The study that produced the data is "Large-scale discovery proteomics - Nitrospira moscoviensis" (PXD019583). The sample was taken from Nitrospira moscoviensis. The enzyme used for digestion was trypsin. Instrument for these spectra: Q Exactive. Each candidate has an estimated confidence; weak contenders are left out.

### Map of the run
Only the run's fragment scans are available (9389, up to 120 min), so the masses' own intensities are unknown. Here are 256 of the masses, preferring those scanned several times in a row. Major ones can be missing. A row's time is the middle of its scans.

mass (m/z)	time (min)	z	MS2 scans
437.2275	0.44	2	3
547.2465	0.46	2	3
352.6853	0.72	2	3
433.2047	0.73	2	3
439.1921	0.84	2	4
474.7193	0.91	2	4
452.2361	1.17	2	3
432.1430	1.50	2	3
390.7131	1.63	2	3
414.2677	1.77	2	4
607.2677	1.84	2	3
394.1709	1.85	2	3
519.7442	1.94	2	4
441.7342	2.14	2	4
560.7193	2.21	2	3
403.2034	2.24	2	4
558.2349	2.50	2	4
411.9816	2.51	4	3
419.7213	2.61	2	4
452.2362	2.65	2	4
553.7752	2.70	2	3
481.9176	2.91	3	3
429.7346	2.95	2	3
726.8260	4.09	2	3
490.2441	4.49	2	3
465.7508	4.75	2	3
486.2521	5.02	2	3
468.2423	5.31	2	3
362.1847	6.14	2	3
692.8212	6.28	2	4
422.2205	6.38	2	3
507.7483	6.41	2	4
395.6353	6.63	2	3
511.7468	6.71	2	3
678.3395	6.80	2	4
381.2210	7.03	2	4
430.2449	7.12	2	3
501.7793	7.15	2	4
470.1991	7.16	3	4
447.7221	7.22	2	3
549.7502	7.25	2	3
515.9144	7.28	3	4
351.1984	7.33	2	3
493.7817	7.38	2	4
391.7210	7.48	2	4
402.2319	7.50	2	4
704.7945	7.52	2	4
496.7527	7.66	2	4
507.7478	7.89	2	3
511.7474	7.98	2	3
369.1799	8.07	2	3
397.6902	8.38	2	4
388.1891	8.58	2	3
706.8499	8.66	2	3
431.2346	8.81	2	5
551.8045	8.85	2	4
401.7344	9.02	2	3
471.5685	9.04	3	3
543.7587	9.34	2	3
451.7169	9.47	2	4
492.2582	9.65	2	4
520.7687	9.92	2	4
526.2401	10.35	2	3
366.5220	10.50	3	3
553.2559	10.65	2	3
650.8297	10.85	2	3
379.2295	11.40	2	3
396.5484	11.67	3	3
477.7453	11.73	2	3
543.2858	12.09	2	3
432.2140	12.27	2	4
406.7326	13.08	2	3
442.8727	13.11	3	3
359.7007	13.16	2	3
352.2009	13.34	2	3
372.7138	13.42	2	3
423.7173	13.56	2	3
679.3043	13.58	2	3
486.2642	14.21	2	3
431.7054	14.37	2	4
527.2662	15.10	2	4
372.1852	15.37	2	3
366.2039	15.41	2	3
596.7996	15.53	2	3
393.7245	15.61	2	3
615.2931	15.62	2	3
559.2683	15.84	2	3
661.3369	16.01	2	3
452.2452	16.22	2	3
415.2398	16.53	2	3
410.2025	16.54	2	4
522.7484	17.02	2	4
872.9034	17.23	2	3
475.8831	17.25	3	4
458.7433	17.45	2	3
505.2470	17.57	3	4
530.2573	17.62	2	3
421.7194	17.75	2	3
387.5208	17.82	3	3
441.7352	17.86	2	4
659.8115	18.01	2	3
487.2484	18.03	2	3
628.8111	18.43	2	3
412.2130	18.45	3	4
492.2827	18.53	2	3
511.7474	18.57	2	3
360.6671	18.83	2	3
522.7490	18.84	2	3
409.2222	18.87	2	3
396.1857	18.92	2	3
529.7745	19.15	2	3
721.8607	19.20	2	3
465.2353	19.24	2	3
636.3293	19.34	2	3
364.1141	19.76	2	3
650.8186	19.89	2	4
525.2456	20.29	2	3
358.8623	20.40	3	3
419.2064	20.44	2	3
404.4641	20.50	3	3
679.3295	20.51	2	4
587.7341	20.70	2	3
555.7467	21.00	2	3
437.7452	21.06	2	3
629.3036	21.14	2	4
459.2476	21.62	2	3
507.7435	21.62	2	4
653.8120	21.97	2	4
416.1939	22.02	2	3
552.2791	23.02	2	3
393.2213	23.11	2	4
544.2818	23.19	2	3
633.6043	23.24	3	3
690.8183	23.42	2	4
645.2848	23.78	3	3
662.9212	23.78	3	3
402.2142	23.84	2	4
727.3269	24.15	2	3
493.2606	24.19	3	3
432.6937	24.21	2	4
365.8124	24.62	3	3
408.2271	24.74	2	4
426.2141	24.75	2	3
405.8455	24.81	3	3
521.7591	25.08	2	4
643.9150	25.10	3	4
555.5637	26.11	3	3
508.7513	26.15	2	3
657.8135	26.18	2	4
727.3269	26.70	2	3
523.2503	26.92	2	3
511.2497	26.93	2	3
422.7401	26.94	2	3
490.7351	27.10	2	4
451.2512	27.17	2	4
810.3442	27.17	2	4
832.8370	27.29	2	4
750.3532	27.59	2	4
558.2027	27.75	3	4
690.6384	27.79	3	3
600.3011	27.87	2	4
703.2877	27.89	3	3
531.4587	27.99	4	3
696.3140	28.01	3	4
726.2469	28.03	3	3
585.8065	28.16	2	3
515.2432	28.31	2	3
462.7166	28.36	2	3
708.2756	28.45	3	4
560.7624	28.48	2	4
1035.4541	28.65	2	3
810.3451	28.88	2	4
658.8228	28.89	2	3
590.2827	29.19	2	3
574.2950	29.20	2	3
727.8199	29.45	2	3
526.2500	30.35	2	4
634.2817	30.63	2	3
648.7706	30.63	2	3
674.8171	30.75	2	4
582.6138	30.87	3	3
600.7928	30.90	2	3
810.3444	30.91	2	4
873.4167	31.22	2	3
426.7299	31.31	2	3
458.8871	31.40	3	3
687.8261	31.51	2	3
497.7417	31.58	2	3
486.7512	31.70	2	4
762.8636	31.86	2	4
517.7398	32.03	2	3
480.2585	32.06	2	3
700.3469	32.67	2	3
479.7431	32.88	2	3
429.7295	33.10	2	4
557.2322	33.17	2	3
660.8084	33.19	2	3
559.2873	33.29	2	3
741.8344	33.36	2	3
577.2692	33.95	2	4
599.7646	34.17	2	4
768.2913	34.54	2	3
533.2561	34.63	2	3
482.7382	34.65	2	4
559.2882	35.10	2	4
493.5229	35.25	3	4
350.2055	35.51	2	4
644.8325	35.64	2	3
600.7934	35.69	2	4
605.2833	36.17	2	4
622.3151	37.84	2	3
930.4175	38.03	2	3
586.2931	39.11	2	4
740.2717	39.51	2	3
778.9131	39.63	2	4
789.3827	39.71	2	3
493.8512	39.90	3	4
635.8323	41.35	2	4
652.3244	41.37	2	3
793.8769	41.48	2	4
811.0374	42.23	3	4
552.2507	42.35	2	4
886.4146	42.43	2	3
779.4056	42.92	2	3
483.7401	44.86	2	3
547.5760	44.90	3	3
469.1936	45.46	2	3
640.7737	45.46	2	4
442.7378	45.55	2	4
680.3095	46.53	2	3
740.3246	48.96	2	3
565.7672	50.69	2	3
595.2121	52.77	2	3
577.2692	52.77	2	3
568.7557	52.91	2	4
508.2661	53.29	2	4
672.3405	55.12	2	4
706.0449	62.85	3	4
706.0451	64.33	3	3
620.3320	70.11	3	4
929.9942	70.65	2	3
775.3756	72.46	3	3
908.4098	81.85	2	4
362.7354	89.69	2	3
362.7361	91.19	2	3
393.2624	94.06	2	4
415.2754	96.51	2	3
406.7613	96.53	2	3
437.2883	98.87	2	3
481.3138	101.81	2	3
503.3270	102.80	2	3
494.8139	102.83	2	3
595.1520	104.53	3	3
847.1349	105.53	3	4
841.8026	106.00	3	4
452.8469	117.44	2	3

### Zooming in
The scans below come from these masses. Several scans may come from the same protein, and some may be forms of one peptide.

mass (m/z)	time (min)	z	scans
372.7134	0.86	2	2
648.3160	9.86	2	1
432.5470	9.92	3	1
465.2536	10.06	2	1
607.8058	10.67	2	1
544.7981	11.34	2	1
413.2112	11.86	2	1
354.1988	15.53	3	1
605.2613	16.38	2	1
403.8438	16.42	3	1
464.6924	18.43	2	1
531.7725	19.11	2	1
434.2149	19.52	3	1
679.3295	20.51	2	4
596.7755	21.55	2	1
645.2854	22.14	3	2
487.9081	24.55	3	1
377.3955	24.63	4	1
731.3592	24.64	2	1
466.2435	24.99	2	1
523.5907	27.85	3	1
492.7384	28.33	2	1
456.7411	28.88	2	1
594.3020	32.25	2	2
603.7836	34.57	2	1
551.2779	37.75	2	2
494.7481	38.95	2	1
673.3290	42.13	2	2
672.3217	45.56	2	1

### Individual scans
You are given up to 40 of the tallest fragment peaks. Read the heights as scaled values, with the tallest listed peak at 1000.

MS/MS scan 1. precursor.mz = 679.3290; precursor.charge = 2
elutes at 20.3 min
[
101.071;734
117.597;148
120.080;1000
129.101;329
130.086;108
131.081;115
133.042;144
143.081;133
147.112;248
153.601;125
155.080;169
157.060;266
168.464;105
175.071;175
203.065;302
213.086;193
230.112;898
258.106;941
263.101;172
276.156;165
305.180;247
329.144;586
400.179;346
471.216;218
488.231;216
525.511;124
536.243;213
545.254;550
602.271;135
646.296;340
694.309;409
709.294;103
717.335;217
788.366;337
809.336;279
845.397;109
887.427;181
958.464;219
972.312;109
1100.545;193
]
First choice: [Carbamidomethyl]-AEAAAVAATGPDEK
Match confidence: uncertain
Alternatives: AE[Carbamidomethyl]AAAVAATGPDEK (outside chance)
Localization is not certain.
Explained peaks, taking the likeliest candidate:
* 147.112 = y1
* 276.156 = y2
* 488.231 = y4
* 545.254 = y5
* 646.296 = y6
* 717.335 = y7
* 788.366 = y8
* 887.427 = y9
* 958.464 = y10
* 1100.545 = y12
* 258.106 = b2
* 329.144 = b3
* 400.179 = b4
* 471.216 = b5
* 129.101 = y1-H2O
* 130.086 = y1-NH3
* 101.071 = a1
* 230.112 = a2
* 143.081 = int(AA)
* 155.080 = int(GP)
* 213.086 = int(PD)

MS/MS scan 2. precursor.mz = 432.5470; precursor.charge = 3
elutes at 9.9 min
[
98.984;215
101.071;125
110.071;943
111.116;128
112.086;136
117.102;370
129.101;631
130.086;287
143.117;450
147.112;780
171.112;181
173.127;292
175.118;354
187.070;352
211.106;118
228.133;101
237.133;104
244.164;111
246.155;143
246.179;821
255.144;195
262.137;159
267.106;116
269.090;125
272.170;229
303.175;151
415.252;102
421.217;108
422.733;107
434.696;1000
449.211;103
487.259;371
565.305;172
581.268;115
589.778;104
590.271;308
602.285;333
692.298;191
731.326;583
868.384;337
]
First choice: VQTVHEDTNPR
Match confidence: secure
Explained peaks:
* 175.118 = y1
* 272.170 = y2
* 487.259 = y4
* 602.285 = y5
* 731.326 = y6
* 868.384 = y7
* 434.696 = y7 2+
* 228.133 = b2
* 565.305 = b5
* 255.144 = y2-NH3
* 589.778 = y10-H2O 2+
* 590.271 = y10-NH3 2+
* 211.106 = b2-NH3
* 237.133 = int(VH)
* 267.106 = int(HE)
* 101.071 = imm Q
* 110.071 = imm H
* 112.086 = imm R-NH3

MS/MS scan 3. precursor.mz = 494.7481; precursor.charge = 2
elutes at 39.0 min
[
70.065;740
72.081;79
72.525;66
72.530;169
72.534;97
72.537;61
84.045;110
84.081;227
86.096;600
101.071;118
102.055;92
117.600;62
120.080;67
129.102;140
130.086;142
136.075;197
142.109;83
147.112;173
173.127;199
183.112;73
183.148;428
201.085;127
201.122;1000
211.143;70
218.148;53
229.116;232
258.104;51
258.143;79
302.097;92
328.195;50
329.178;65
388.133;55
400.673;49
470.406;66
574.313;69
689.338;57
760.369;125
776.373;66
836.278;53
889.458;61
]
First choice: DLADDIQAK
Match confidence: secure
Explained peaks:
* 147.112 = y1
* 218.148 = y2
* 574.313 = y5
* 689.338 = y6
* 760.369 = y7
* 229.116 = b2
* 129.102 = y1-H2O
* 130.086 = y1-NH3
* 328.195 = y3-H2O
* 329.178 = y3-NH3
* 201.122 = a2
* 302.097 = int(ADD)
* 84.045 = imm Q-NH3
* 84.081 = imm K-NH3
* 86.096 = imm L/I
* 101.071 = imm Q

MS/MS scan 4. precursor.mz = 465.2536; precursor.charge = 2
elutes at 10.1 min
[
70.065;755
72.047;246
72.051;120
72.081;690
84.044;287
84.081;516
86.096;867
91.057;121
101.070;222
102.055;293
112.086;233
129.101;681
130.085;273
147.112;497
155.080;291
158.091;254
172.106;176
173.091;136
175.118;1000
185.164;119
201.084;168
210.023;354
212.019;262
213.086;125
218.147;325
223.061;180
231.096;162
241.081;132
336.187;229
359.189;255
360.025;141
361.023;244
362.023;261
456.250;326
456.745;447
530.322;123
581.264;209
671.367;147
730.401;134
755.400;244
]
First choice: QAAEQALAK
Match confidence: secure
Explained peaks:
* 147.112 = y1
* 218.147 = y2
* 530.322 = y5
* 730.401 = y7
* 129.101 = y1-H2O
* 130.085 = y1-NH3
* 581.264 = b6-H2O
* 101.070 = a1
* 172.106 = a2
* 456.250 = parent-H2O 2+
* 456.745 = parent-NH3 2+
* 84.044 = imm E-H2O
* 84.081 = imm K-NH3
* 86.096 = imm L/I
* 102.055 = imm E

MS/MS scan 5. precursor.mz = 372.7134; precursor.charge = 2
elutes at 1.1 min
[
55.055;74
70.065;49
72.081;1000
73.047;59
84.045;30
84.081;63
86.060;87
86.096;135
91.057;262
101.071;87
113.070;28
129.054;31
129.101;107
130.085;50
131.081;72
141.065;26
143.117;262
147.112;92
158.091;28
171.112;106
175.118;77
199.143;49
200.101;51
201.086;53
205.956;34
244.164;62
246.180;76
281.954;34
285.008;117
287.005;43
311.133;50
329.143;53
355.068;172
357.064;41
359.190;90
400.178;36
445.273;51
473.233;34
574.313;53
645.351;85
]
First choice: VAEAQVK
Match confidence: secure
Explained peaks:
* 147.112 = y1
* 246.180 = y2
* 445.273 = y4
* 574.313 = y5
* 645.351 = y6
* 171.112 = b2
* 129.101 = y1-H2O
* 130.085 = y1-NH3
* 143.117 = a2
* 200.101 = int(AQ)
* 201.086 = int(AE)
* 311.133 = int(EAQ-H2O)
* 329.143 = int(EAQ)
* 400.178 = int(AEAQ)
* 72.081 = imm V
* 84.045 = imm E-H2O
* 84.081 = imm K-NH3
* 101.071 = imm Q

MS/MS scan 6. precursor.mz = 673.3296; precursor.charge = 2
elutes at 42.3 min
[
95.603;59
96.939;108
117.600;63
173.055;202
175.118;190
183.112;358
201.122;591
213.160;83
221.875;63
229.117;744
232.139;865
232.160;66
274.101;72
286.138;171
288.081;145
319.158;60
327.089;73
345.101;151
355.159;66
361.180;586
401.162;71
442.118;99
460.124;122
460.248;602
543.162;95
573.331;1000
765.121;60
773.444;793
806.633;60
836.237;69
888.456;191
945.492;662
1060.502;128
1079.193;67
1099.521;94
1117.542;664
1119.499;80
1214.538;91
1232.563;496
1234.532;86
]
First choice: IDGDGDTVLVEGR
Match confidence: secure
Explained peaks:
* 175.118 = y1
* 232.139 = y2
* 361.180 = y3
* 460.248 = y4
* 573.331 = y5
* 773.444 = y7
* 945.492 = y9
* 1117.542 = y11
* 1232.563 = y12
* 229.117 = b2
* 286.138 = b3
* 401.162 = b4
* 1099.521 = y11-H2O
* 201.122 = a2
* 173.055 = int(DG)
* 213.160 = int(VL)
* 274.101 = int(GDT)
* 288.081 = int(DGD)
* 345.101 = int(DGDG)

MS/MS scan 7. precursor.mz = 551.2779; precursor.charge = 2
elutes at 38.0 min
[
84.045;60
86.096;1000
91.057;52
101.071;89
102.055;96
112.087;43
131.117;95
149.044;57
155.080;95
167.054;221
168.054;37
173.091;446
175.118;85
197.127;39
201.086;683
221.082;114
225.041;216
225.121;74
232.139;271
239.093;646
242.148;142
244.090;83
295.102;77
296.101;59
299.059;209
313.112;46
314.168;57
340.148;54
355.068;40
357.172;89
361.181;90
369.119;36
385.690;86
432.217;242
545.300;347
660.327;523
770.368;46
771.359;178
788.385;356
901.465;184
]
First choice: AEIQDIAEGR
Match confidence: secure
Explained peaks:
* 175.118 = y1
* 232.139 = y2
* 361.181 = y3
* 432.217 = y4
* 545.300 = y5
* 660.327 = y6
* 788.385 = y7
* 901.465 = y8
* 201.086 = b2
* 314.168 = b3
* 770.368 = y7-H2O
* 771.359 = y7-NH3
* 385.690 = y7-H2O 2+
* 173.091 = a2
* 242.148 = int(IQ)
* 244.090 = int(QD)
* 357.172 = int(IQD)
* 84.045 = imm E-H2O
* 86.096 = imm L/I
* 101.071 = imm Q
* 102.055 = imm E
* 112.087 = imm R-NH3

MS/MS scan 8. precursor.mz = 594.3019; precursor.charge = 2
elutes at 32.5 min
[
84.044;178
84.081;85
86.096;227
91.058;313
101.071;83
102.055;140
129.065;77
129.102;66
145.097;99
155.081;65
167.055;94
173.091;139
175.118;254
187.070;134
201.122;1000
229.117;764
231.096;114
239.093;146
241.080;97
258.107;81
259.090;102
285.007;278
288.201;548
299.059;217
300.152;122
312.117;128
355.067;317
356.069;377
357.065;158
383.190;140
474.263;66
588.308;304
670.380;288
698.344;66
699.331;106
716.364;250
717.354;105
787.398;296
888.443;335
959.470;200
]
First choice: DLATAQGNELR
Match confidence: secure
Explained peaks:
* 175.118 = y1
* 288.201 = y2
* 588.308 = y5
* 716.364 = y6
* 787.398 = y7
* 888.443 = y8
* 229.117 = b2
* 300.152 = b3
* 698.344 = y6-H2O
* 699.331 = y6-NH3
* 383.190 = b4-H2O
* 201.122 = a2
* 145.097 = int(AT-CO)
* 155.081 = int(AT-H2O)
* 173.091 = int(AT)
* 84.044 = imm E-H2O
* 86.096 = imm L/I
* 101.071 = imm Q
* 102.055 = imm E

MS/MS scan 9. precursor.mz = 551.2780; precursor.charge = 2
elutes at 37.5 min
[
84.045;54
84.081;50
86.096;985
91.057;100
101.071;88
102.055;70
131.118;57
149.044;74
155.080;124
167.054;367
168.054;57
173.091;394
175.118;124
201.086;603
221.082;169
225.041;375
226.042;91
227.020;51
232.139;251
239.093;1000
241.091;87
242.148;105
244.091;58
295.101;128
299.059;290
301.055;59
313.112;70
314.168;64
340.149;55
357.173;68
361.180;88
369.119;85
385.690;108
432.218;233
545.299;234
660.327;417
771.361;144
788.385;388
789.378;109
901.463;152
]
The same precursor as scan 7 and at about the same time. Shared peaks include scan 7's y1, y2, y3, y4, y5, y6, y7 and y8.
First choice: AEIQDIAEGR
Match confidence: secure
Explained peaks:
* 175.118 = y1
* 232.139 = y2
* 361.180 = y3
* 432.218 = y4
* 545.299 = y5
* 660.327 = y6
* 788.385 = y7
* 901.463 = y8
* 201.086 = b2
* 314.168 = b3
* 771.361 = y7-NH3
* 385.690 = y7-H2O 2+
* 173.091 = a2
* 242.148 = int(IQ)
* 244.091 = int(QD)
* 357.173 = int(IQD)
* 84.045 = imm E-H2O
* 86.096 = imm L/I
* 101.071 = imm Q
* 102.055 = imm E

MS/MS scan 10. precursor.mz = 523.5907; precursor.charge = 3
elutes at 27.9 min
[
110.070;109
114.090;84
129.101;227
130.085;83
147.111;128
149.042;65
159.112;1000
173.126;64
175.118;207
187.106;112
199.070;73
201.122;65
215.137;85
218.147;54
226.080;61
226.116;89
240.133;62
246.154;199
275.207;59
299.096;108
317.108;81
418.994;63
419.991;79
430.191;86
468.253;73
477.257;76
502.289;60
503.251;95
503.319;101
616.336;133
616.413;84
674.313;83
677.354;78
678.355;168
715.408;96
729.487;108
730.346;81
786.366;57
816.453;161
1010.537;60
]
First choice: SVENEGHTVLAQER
Match confidence: secure
Explained peaks:
* 175.118 = y1
* 503.251 = y4
* 616.336 = y5
* 715.408 = y6
* 816.453 = y7
* 477.257 = y8 2+
* 1010.537 = y9
* 187.106 = b2
* 430.191 = b4
* 468.253 = y8-H2O 2+
* 159.112 = a2
* 173.126 = int(TV-CO)
* 201.122 = int(TV)
* 110.070 = imm H

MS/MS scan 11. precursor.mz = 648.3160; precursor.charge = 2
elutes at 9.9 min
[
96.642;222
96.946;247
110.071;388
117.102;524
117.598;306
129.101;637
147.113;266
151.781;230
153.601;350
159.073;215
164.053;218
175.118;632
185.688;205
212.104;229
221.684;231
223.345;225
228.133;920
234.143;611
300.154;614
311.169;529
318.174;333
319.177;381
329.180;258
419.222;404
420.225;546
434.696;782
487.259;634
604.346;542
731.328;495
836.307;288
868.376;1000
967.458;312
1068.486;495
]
The same neutral mass as scan 2, at another charge and at about the same time. Shared peaks include scan 2's b2, y1, y4, y6, y7 and y7 2+.
First choice: VQTVHEDTNPR
Match confidence: secure
Explained peaks:
* 175.118 = y1
* 487.259 = y4
* 731.328 = y6
* 868.376 = y7
* 434.696 = y7 2+
* 967.458 = y8
* 1068.486 = y9
* 228.133 = b2
* 329.180 = b3
* 311.169 = b3-H2O
* 212.104 = int(NP)
* 110.071 = imm H

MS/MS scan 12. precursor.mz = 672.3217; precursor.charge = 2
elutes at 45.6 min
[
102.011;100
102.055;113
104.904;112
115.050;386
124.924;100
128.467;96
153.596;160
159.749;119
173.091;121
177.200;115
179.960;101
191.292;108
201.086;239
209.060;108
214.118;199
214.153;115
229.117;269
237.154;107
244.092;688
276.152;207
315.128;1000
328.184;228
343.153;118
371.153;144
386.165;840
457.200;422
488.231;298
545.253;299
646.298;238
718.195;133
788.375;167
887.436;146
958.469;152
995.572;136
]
First choice: [Carbamyl]-AEAAAVAATGPDEK
Match confidence: probable
Explained peaks:
* 276.152 = y2
* 488.231 = y4
* 545.253 = y5
* 646.298 = y6
* 788.375 = y8
* 887.436 = y9
* 958.469 = y10
* 115.050 = b1
* 244.092 = b2
* 315.128 = b3
* 386.165 = b4
* 457.200 = b5
* 173.091 = int(AT)
* 201.086 = int(EA)
* 214.118 = int(AAA)
* 371.153 = int(TGPD)
* 102.055 = imm E

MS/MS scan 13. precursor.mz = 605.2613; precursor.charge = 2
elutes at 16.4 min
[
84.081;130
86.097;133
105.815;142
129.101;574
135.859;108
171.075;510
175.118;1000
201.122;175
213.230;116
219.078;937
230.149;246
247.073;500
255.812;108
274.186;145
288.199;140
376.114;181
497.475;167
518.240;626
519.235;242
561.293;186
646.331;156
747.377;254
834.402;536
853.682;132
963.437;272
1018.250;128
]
First choice: DMESTKPMDR
Match confidence: secure
Explained peaks:
* 175.118 = y1
* 518.240 = y4
* 646.331 = y5
* 747.377 = y6
* 834.402 = y7
* 247.073 = b2
* 376.114 = b3
* 219.078 = a2
* 230.149 = int(TK)
* 84.081 = imm K-NH3

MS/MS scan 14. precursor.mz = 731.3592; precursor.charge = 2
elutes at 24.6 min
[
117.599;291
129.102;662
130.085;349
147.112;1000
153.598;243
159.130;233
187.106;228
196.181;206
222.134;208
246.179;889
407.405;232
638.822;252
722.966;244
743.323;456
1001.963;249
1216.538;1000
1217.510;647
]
First choice: GELRDGDTASVDVK
Match confidence: uncertain
Explained peaks:
* 147.112 = y1
* 246.179 = y2
* 743.323 = b7
* 1216.538 = b12
* 129.102 = y1-H2O
* 130.085 = y1-NH3
* 187.106 = int(SV)

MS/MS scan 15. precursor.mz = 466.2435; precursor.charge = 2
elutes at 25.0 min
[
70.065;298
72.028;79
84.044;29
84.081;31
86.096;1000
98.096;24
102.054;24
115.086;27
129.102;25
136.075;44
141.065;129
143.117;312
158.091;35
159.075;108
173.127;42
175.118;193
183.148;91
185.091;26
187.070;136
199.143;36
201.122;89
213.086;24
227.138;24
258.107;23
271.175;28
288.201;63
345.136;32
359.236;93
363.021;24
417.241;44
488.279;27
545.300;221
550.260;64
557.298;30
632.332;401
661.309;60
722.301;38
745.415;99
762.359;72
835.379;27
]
First choice: ADLSGEAIR
Match confidence: secure
Explained peaks:
* 175.118 = y1
* 288.201 = y2
* 359.236 = y3
* 488.279 = y4
* 545.300 = y5
* 632.332 = y6
* 745.415 = y7
* 187.070 = b2
* 158.091 = y1-NH3
* 271.175 = y2-NH3
* 159.075 = a2
* 173.127 = int(LS-CO)
* 201.122 = int(LS)
* 258.107 = int(GEA)
* 345.136 = int(SGEA)
* 84.044 = imm E-H2O
* 86.096 = imm L/I
* 102.054 = imm E

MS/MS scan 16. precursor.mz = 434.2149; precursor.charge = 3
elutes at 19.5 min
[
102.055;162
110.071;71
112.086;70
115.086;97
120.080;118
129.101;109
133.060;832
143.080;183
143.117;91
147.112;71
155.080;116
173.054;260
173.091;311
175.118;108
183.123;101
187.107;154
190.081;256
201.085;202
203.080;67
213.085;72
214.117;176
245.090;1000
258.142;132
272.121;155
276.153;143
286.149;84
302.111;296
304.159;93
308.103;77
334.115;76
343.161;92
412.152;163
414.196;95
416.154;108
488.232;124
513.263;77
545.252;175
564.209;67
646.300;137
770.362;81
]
Against scan 12, this peptide measures about 43.01 Da lighter. Shared peaks include that scan's y2, y4, y5 and y6. Moved by the same mass: scan 12's b2 to 201.085, b3 to 272.121, b4 to 343.161, b5 to 414.196.
First choice: AEAAAVAATGPDEK
Match confidence: secure
Explained peaks:
* 147.112 = y1
* 276.153 = y2
* 488.232 = y4
* 545.252 = y5
* 646.300 = y6
* 201.085 = b2
* 272.121 = b3
* 343.161 = b4
* 414.196 = b5
* 513.263 = b6
* 129.101 = y1-H2O
* 258.142 = y2-H2O
* 770.362 = y8-H2O
* 173.091 = a2
* 214.117 = int(AAA)
* 102.055 = imm E

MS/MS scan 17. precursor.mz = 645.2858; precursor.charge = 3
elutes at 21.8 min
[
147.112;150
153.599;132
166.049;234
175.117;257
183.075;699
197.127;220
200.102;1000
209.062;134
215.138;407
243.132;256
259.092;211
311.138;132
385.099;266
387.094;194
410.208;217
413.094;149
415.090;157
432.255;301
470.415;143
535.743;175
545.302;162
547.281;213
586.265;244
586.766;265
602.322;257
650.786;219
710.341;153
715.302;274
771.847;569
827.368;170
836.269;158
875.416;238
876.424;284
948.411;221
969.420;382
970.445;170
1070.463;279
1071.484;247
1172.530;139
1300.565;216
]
First choice: unassigned

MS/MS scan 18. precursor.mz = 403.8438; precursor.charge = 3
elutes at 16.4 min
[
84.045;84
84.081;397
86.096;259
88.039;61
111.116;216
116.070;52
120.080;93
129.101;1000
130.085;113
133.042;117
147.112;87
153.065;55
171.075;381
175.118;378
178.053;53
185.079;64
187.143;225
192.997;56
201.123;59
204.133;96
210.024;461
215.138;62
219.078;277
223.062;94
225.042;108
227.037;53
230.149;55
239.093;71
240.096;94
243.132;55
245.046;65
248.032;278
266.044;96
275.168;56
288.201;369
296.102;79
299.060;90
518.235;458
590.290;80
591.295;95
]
First choice: DMESTKPMDR
Match confidence: uncertain
Explained peaks:
* 175.118 = y1
* 518.235 = y4
* 88.039 = a1
* 219.078 = a2
* 84.045 = imm E-H2O
* 84.081 = imm K-NH3

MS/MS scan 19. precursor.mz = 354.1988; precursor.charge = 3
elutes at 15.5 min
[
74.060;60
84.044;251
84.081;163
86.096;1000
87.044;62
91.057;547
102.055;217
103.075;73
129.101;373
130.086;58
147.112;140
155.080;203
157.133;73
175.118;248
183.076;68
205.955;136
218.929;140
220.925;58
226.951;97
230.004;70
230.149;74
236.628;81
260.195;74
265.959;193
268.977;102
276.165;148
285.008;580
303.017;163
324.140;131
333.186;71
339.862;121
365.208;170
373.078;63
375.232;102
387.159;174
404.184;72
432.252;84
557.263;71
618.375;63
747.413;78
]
First choice: EAIEETKLK
Match confidence: secure
Explained peaks:
* 147.112 = y1
* 74.060 = y1 2+
* 260.195 = y2
* 618.375 = y5
* 747.413 = y6
* 129.101 = y1-H2O
* 130.086 = y1-NH3
* 365.208 = y6-H2O 2+
* 183.076 = b2-H2O
* 102.055 = a1
* 84.044 = imm E-H2O
* 84.081 = imm K-NH3
* 86.096 = imm L/I

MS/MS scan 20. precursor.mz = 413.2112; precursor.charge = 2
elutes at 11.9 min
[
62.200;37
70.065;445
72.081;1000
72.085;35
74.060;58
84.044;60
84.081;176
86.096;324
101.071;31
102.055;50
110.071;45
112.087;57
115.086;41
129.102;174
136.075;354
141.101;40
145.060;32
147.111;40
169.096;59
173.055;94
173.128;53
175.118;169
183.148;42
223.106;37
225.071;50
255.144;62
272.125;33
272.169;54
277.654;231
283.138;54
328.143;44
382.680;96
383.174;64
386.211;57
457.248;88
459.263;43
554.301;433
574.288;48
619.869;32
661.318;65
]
First choice: DGVPANPR
Match confidence: secure
Explained peaks:
* 175.118 = y1
* 272.169 = y2
* 386.211 = y3
* 457.248 = y4
* 554.301 = y5
* 277.654 = y5 2+
* 173.055 = b2
* 272.125 = b3
* 255.144 = y2-NH3
* 145.060 = a2
* 141.101 = int(PA-CO)
* 169.096 = int(PA)
* 283.138 = int(PAN)
* 70.065 = imm P
* 72.081 = imm V
* 112.087 = imm R-NH3

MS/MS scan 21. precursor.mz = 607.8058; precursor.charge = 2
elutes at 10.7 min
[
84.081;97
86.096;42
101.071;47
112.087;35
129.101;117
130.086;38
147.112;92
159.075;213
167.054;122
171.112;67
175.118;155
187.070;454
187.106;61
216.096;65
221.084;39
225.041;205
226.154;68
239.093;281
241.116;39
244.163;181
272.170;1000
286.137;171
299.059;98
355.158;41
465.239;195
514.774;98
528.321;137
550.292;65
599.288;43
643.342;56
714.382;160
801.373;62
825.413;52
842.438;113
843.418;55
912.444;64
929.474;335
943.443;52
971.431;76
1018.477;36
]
First choice: DAVSQADRQPK
Match confidence: secure
Explained peaks:
* 147.112 = y1
* 244.163 = y2
* 528.321 = y4
* 643.342 = y5
* 714.382 = y6
* 842.438 = y7
* 929.474 = y8
* 465.239 = y8 2+
* 514.774 = y9 2+
* 550.292 = y10 2+
* 187.070 = b2
* 286.137 = b3
* 129.101 = y1-H2O
* 130.086 = y1-NH3
* 226.154 = y2-H2O
* 825.413 = y7-NH3
* 912.444 = y8-NH3
* 355.158 = b4-H2O
* 159.075 = a2
* 599.288 = parent-NH3 2+
* 171.112 = int(AV)
* 187.106 = int(VS)
* 216.096 = int(SQ)
* 84.081 = imm K-NH3
* 101.071 = imm Q
* 112.087 = imm R-NH3

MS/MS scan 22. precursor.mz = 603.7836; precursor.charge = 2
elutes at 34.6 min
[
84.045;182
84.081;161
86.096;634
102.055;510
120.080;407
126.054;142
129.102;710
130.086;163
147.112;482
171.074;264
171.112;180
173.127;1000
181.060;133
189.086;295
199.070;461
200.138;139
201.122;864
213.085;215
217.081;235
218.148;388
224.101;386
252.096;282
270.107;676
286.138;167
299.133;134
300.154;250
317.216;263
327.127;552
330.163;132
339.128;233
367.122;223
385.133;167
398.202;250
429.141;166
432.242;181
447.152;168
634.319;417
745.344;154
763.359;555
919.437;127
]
First choice: ESAGVEAMDVAK
Match confidence: secure
Explained peaks:
* 147.112 = y1
* 218.148 = y2
* 317.216 = y3
* 432.242 = y4
* 634.319 = y6
* 763.359 = y7
* 217.081 = b2
* 129.102 = y1-H2O
* 130.086 = y1-NH3
* 200.138 = y2-H2O
* 201.122 = y2-NH3
* 745.344 = y7-H2O
* 199.070 = b2-H2O
* 270.107 = b3-H2O
* 327.127 = b4-H2O
* 102.055 = a1
* 189.086 = a2
* 171.112 = int(VA)
* 286.138 = int(GVE)
* 300.154 = int(VEA)
* 447.152 = int(EAMD)
* 84.045 = imm E-H2O
* 84.081 = imm K-NH3

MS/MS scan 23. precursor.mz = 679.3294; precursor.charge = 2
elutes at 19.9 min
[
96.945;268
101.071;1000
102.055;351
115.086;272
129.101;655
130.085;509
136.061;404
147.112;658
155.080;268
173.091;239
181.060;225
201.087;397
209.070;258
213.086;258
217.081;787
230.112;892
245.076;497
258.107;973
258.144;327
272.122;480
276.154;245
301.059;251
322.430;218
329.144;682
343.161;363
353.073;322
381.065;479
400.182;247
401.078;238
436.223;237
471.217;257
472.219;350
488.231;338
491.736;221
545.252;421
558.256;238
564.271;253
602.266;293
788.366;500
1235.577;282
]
Against scan 16, the neutral mass is about 57.02 Da heavier. The peaks in common include that scan's y1, y2, y4 and y5. Moved by the same mass: scan 16's b2 to 258.107, b3 to 329.144, b4 to 400.182, b5 to 471.217.
First choice: [Carbamidomethyl]-AEAAAVAATGPDEK
Match confidence: favoured
Explained peaks:
* 147.112 = y1
* 276.154 = y2
* 488.231 = y4
* 545.252 = y5
* 788.366 = y8
* 258.107 = b2
* 329.144 = b3
* 400.182 = b4
* 471.217 = b5
* 129.101 = y1-H2O
* 130.085 = y1-NH3
* 258.144 = y2-H2O
* 101.071 = a1
* 230.112 = a2
* 155.080 = int(GP)
* 173.091 = int(AT)
* 201.087 = int(EA)
* 213.086 = int(PD)
* 217.081 = int(DE-CO)
* 245.076 = int(DE)
* 272.122 = int(EAA)
* 343.161 = int(EAAA)
* 102.055 = imm E

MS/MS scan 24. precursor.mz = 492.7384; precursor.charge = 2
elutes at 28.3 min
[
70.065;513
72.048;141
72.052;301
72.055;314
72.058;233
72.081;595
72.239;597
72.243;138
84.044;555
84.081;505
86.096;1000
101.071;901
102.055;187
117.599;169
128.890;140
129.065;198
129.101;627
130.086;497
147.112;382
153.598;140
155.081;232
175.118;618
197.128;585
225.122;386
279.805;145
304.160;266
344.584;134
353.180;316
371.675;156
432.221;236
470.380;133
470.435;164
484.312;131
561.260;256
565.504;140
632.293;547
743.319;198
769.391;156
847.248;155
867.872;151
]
First choice: [Gln->pyro-Glu]-QLQAEQER
Match confidence: secure
Explained peaks:
* 175.118 = y1
* 304.160 = y2
* 432.221 = y3
* 561.260 = y4
* 632.293 = y5
* 225.122 = b2
* 353.180 = b3
* 371.675 = y6-H2O 2+
* 84.044 = a1
* 197.128 = a2
* 86.096 = imm L/I
* 101.071 = imm Q
* 102.055 = imm E

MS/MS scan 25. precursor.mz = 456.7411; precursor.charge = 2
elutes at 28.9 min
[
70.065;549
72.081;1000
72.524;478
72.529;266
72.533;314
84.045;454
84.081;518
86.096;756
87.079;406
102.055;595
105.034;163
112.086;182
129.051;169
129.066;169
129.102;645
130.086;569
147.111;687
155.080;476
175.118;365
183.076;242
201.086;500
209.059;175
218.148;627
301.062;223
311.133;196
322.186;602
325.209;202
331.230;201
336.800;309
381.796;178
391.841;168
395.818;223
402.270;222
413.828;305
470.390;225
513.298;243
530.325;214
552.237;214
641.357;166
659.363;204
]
Compared with scan 4, the neutral mass is about 17.02 Da lighter. Recurring here: that scan's y1, y2 and y5.
First choice: [Gln->pyro-Glu]-QAAEQALAK
Match confidence: secure
Explained peaks:
* 147.111 = y1
* 218.148 = y2
* 331.230 = y3
* 402.270 = y4
* 530.325 = y5
* 659.363 = y6
* 183.076 = b2
* 129.102 = y1-H2O
* 130.086 = y1-NH3
* 513.298 = y5-NH3
* 641.357 = y6-H2O
* 84.045 = a1
* 155.080 = a2
* 84.081 = imm K-NH3
* 86.096 = imm L/I
* 102.055 = imm E

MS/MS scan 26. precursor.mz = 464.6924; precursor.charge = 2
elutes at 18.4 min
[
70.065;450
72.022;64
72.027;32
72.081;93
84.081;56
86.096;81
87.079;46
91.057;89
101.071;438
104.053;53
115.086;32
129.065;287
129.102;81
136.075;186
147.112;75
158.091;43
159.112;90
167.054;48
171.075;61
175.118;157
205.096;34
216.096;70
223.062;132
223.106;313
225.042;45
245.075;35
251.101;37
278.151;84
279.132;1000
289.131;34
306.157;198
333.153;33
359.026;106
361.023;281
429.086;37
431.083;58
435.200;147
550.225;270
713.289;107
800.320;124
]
First choice: GASYDEMR
Match confidence: secure
Explained peaks:
* 175.118 = y1
* 306.157 = y2
* 435.200 = y3
* 550.225 = y4
* 713.289 = y5
* 800.320 = y6
* 129.065 = b2
* 216.096 = b3
* 158.091 = y1-NH3
* 289.131 = y2-NH3
* 101.071 = a2
* 104.053 = imm M
* 136.075 = imm Y

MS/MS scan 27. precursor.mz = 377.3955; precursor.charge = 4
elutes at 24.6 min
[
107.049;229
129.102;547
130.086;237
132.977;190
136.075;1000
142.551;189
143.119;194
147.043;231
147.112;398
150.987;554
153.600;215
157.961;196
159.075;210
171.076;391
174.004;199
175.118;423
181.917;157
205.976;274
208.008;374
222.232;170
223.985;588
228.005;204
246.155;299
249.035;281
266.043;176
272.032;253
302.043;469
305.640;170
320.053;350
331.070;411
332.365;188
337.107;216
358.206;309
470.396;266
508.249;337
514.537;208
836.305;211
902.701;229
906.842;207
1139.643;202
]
First choice: none found

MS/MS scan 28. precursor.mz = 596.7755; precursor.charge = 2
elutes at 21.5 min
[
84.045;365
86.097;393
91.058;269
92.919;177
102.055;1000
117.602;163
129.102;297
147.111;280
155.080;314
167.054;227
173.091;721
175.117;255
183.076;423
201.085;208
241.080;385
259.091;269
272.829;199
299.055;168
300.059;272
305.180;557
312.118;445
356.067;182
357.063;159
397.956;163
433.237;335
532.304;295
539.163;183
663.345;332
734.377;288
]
First choice: EAEEAMVQASK
Match confidence: secure
Explained peaks:
* 147.111 = y1
* 305.180 = y3
* 433.237 = y4
* 532.304 = y5
* 663.345 = y6
* 734.377 = y7
* 201.085 = b2
* 129.102 = y1-H2O
* 183.076 = b2-H2O
* 312.118 = b3-H2O
* 102.055 = a1
* 173.091 = a2
* 241.080 = int(EE-H2O)
* 259.091 = int(EE)
* 84.045 = imm E-H2O

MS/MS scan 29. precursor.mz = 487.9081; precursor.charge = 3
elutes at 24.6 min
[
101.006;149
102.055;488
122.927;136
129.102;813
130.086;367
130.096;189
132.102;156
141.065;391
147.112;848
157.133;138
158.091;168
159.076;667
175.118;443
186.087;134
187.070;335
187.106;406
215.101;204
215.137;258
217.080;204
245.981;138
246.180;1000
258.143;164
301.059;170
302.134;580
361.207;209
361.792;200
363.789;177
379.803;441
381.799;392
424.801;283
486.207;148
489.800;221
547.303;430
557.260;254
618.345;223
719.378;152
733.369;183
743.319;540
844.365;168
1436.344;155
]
First choice: GELRDGDTASVDVK
Match confidence: secure
Explained peaks:
* 147.112 = y1
* 246.180 = y2
* 361.207 = y3
* 547.303 = y5
* 618.345 = y6
* 719.378 = y7
* 187.070 = b2
* 743.319 = b7
* 844.365 = b8
* 129.102 = y1-H2O
* 130.086 = y1-NH3
* 159.076 = a2
* 258.143 = int(ASV)
* 302.134 = int(SVD)
* 102.055 = imm E

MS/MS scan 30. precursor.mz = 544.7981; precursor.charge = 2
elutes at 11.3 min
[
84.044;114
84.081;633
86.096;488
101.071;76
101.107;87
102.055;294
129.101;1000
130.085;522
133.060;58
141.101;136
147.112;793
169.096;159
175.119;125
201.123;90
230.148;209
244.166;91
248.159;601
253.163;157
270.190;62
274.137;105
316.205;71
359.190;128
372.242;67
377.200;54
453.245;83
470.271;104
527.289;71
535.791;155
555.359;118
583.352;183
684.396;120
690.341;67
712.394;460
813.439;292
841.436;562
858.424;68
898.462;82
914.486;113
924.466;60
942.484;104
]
First choice: IREAIEETK
Match confidence: secure
Explained peaks:
* 147.112 = y1
* 248.159 = y2
* 377.200 = y3
* 270.190 = b2
* 470.271 = b4
* 583.352 = b5
* 712.394 = b6
* 841.436 = b7
* 942.484 = b8
* 129.101 = y1-H2O
* 130.085 = y1-NH3
* 230.148 = y2-H2O
* 359.190 = y3-H2O
* 253.163 = b2-NH3
* 453.245 = b4-NH3
* 924.466 = b8-H2O
* 555.359 = a5
* 684.396 = a6
* 813.439 = a7
* 914.486 = a8
* 535.791 = parent-H2O 2+
* 84.044 = imm E-H2O
* 84.081 = imm K-NH3
* 86.096 = imm L/I
* 101.107 = imm K
* 102.055 = imm E

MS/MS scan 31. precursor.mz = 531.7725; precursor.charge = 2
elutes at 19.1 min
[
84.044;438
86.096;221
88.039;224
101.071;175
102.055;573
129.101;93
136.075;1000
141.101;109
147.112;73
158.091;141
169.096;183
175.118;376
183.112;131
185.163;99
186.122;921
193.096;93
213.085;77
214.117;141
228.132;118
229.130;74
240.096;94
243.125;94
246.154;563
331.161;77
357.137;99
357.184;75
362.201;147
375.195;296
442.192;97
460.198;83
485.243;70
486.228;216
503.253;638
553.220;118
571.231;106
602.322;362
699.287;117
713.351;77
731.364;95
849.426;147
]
First choice: NVDTSAINTK
Match confidence: probable
Explained peaks:
* 147.112 = y1
* 362.201 = y3
* 849.426 = y8
* 214.117 = b2
* 129.101 = y1-H2O
* 571.231 = b6-NH3
* 186.122 = a2
* 86.096 = imm L/I
* 88.039 = imm D

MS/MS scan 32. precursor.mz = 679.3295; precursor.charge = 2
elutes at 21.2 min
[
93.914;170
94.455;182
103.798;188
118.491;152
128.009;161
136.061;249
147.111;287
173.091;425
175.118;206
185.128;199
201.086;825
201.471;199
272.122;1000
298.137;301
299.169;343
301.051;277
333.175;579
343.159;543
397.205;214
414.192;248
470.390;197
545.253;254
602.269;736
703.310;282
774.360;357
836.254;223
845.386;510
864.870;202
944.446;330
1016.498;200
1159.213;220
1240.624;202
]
Against scan 16, the neutral mass is about 57.02 Da heavier. Shared peaks include scan 16's b2, b3, b4, b5 and y1. Moved by the same mass: that scan's y2 to 333.175, y4 to 545.253, y5 to 602.269.
First choice: AEAAAVAATGPDE[Carbamidomethyl]K
Match confidence: favoured
Explained peaks:
* 147.111 = y1
* 333.175 = y2
* 545.253 = y4
* 602.269 = y5
* 774.360 = y7
* 845.386 = y8
* 201.086 = b2
* 272.122 = b3
* 343.159 = b4
* 414.192 = b5
* 173.091 = a2

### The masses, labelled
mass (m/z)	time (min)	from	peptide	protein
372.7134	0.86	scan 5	VAEAQVK	macA
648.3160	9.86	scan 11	VQTVHEDTNPR	Carbamoyltransferase (A0A0K2G849)
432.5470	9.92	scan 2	VQTVHEDTNPR	Carbamoyltransferase (A0A0K2G849)
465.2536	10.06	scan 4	QAAEQALAK	clpB
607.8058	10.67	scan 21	DAVSQADRQPK	Peptidase C14 caspase domain-containing protein (A0A0K2GFF4)
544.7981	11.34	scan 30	IREAIEETK	clpB
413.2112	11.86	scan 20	DGVPANPR	RNA polymerase subunit sigma-24 (A0A0K2G7H5)
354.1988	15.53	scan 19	EAIEETKLK	clpB
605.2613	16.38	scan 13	DMESTKPMDR	mfd
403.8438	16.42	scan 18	DMESTKPMDR (uncertain)	mfd, if the peptide is right
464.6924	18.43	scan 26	GASYDEMR	clpB
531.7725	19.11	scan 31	NVDTSAINTK	Putative Outer membrane efflux protein (A0A0K2GGL0)
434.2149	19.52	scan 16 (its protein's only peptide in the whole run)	AEAAAVAATGPDEK	YokE-like PH domain-containing protein (A0A0K2G9U2) (rests on one peptide)
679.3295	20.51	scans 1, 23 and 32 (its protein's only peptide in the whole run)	AEAAAVAATGPDE[Carbamidomethyl]K (uncertain)	YokE-like PH domain-containing protein (A0A0K2G9U2), if the peptide is right (rests on one peptide)
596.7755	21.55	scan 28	EAEEAMVQASK	Peptidase C14 caspase domain-containing protein (A0A0K2GFF4)
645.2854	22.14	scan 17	unlabelled	-
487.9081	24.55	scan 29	GELRDGDTASVDVK	clpB
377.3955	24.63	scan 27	unlabelled	-
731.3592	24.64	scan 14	GELRDGDTASVDVK (uncertain)	clpB, if the peptide is right
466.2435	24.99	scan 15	ADLSGEAIR	RNA polymerase subunit sigma-24 (A0A0K2G7H5)
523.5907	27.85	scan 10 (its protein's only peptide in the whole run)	SVENEGHTVLAQER	Putative Sulfurtransferase TusA (Modular protein) (A0A0K2GBE1) (rests on one peptide)
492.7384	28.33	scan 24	[Gln->pyro-Glu]-QLQAEQER	Putative Outer membrane efflux protein (A0A0K2GGL0)
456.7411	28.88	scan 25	[Gln->pyro-Glu]-QAAEQALAK	clpB
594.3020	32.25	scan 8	DLATAQGNELR	Putative Outer membrane efflux protein (A0A0K2GGL0)
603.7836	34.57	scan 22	ESAGVEAMDVAK	gcvP
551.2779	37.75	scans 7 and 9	AEIQDIAEGR	gcvP
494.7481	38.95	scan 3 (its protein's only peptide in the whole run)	DLADDIQAK	FIST C-domain domain-containing protein (A0A0K2G6V2) (rests on one peptide)
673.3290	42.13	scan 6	IDGDGDTVLVEGR	Peptidase C14 caspase domain-containing protein (A0A0K2GFF4)
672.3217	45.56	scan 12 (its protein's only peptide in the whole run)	[Carbamyl]-AEAAAVAATGPDEK	YokE-like PH domain-containing protein (A0A0K2G9U2) (rests on one peptide)

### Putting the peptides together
- Scans 4, 19, 25, 26, 29 and 30: 5 peptides of Chaperone protein ClpB (clpB, A0A0K2GCG7). These scans cover residues 62-70, 474-484, 735-742 and 840-853 of its 865 residues. Scan 14 may belong here too.
- Scans 6, 21 and 28: 3 peptides of Peptidase C14 caspase domain-containing protein (NITMOv2_3180, A0A0K2GFF4). These scans cover residues 269-281, 389-399 and 444-454 of its 457 residues.
- Scans 7, 9 and 22: 2 peptides of Glycine dehydrogenase (decarboxylating) (gcvP, A0A0K2G6R6). These scans cover residues 825-836 and 881-890 of its 962 residues.
- Scans 8, 24 and 31: 3 peptides of Putative Outer membrane efflux protein (NITMOv2_3577, A0A0K2GGL0). These scans cover residues 338-347, 458-465 and 482-492 of its 520 residues.
- Scans 15 and 20: 2 peptides of RNA polymerase subunit sigma-24 (NITMOv2_0454, A0A0K2G7H5). These scans cover residues 58-65 and 216-224 of its 419 residues.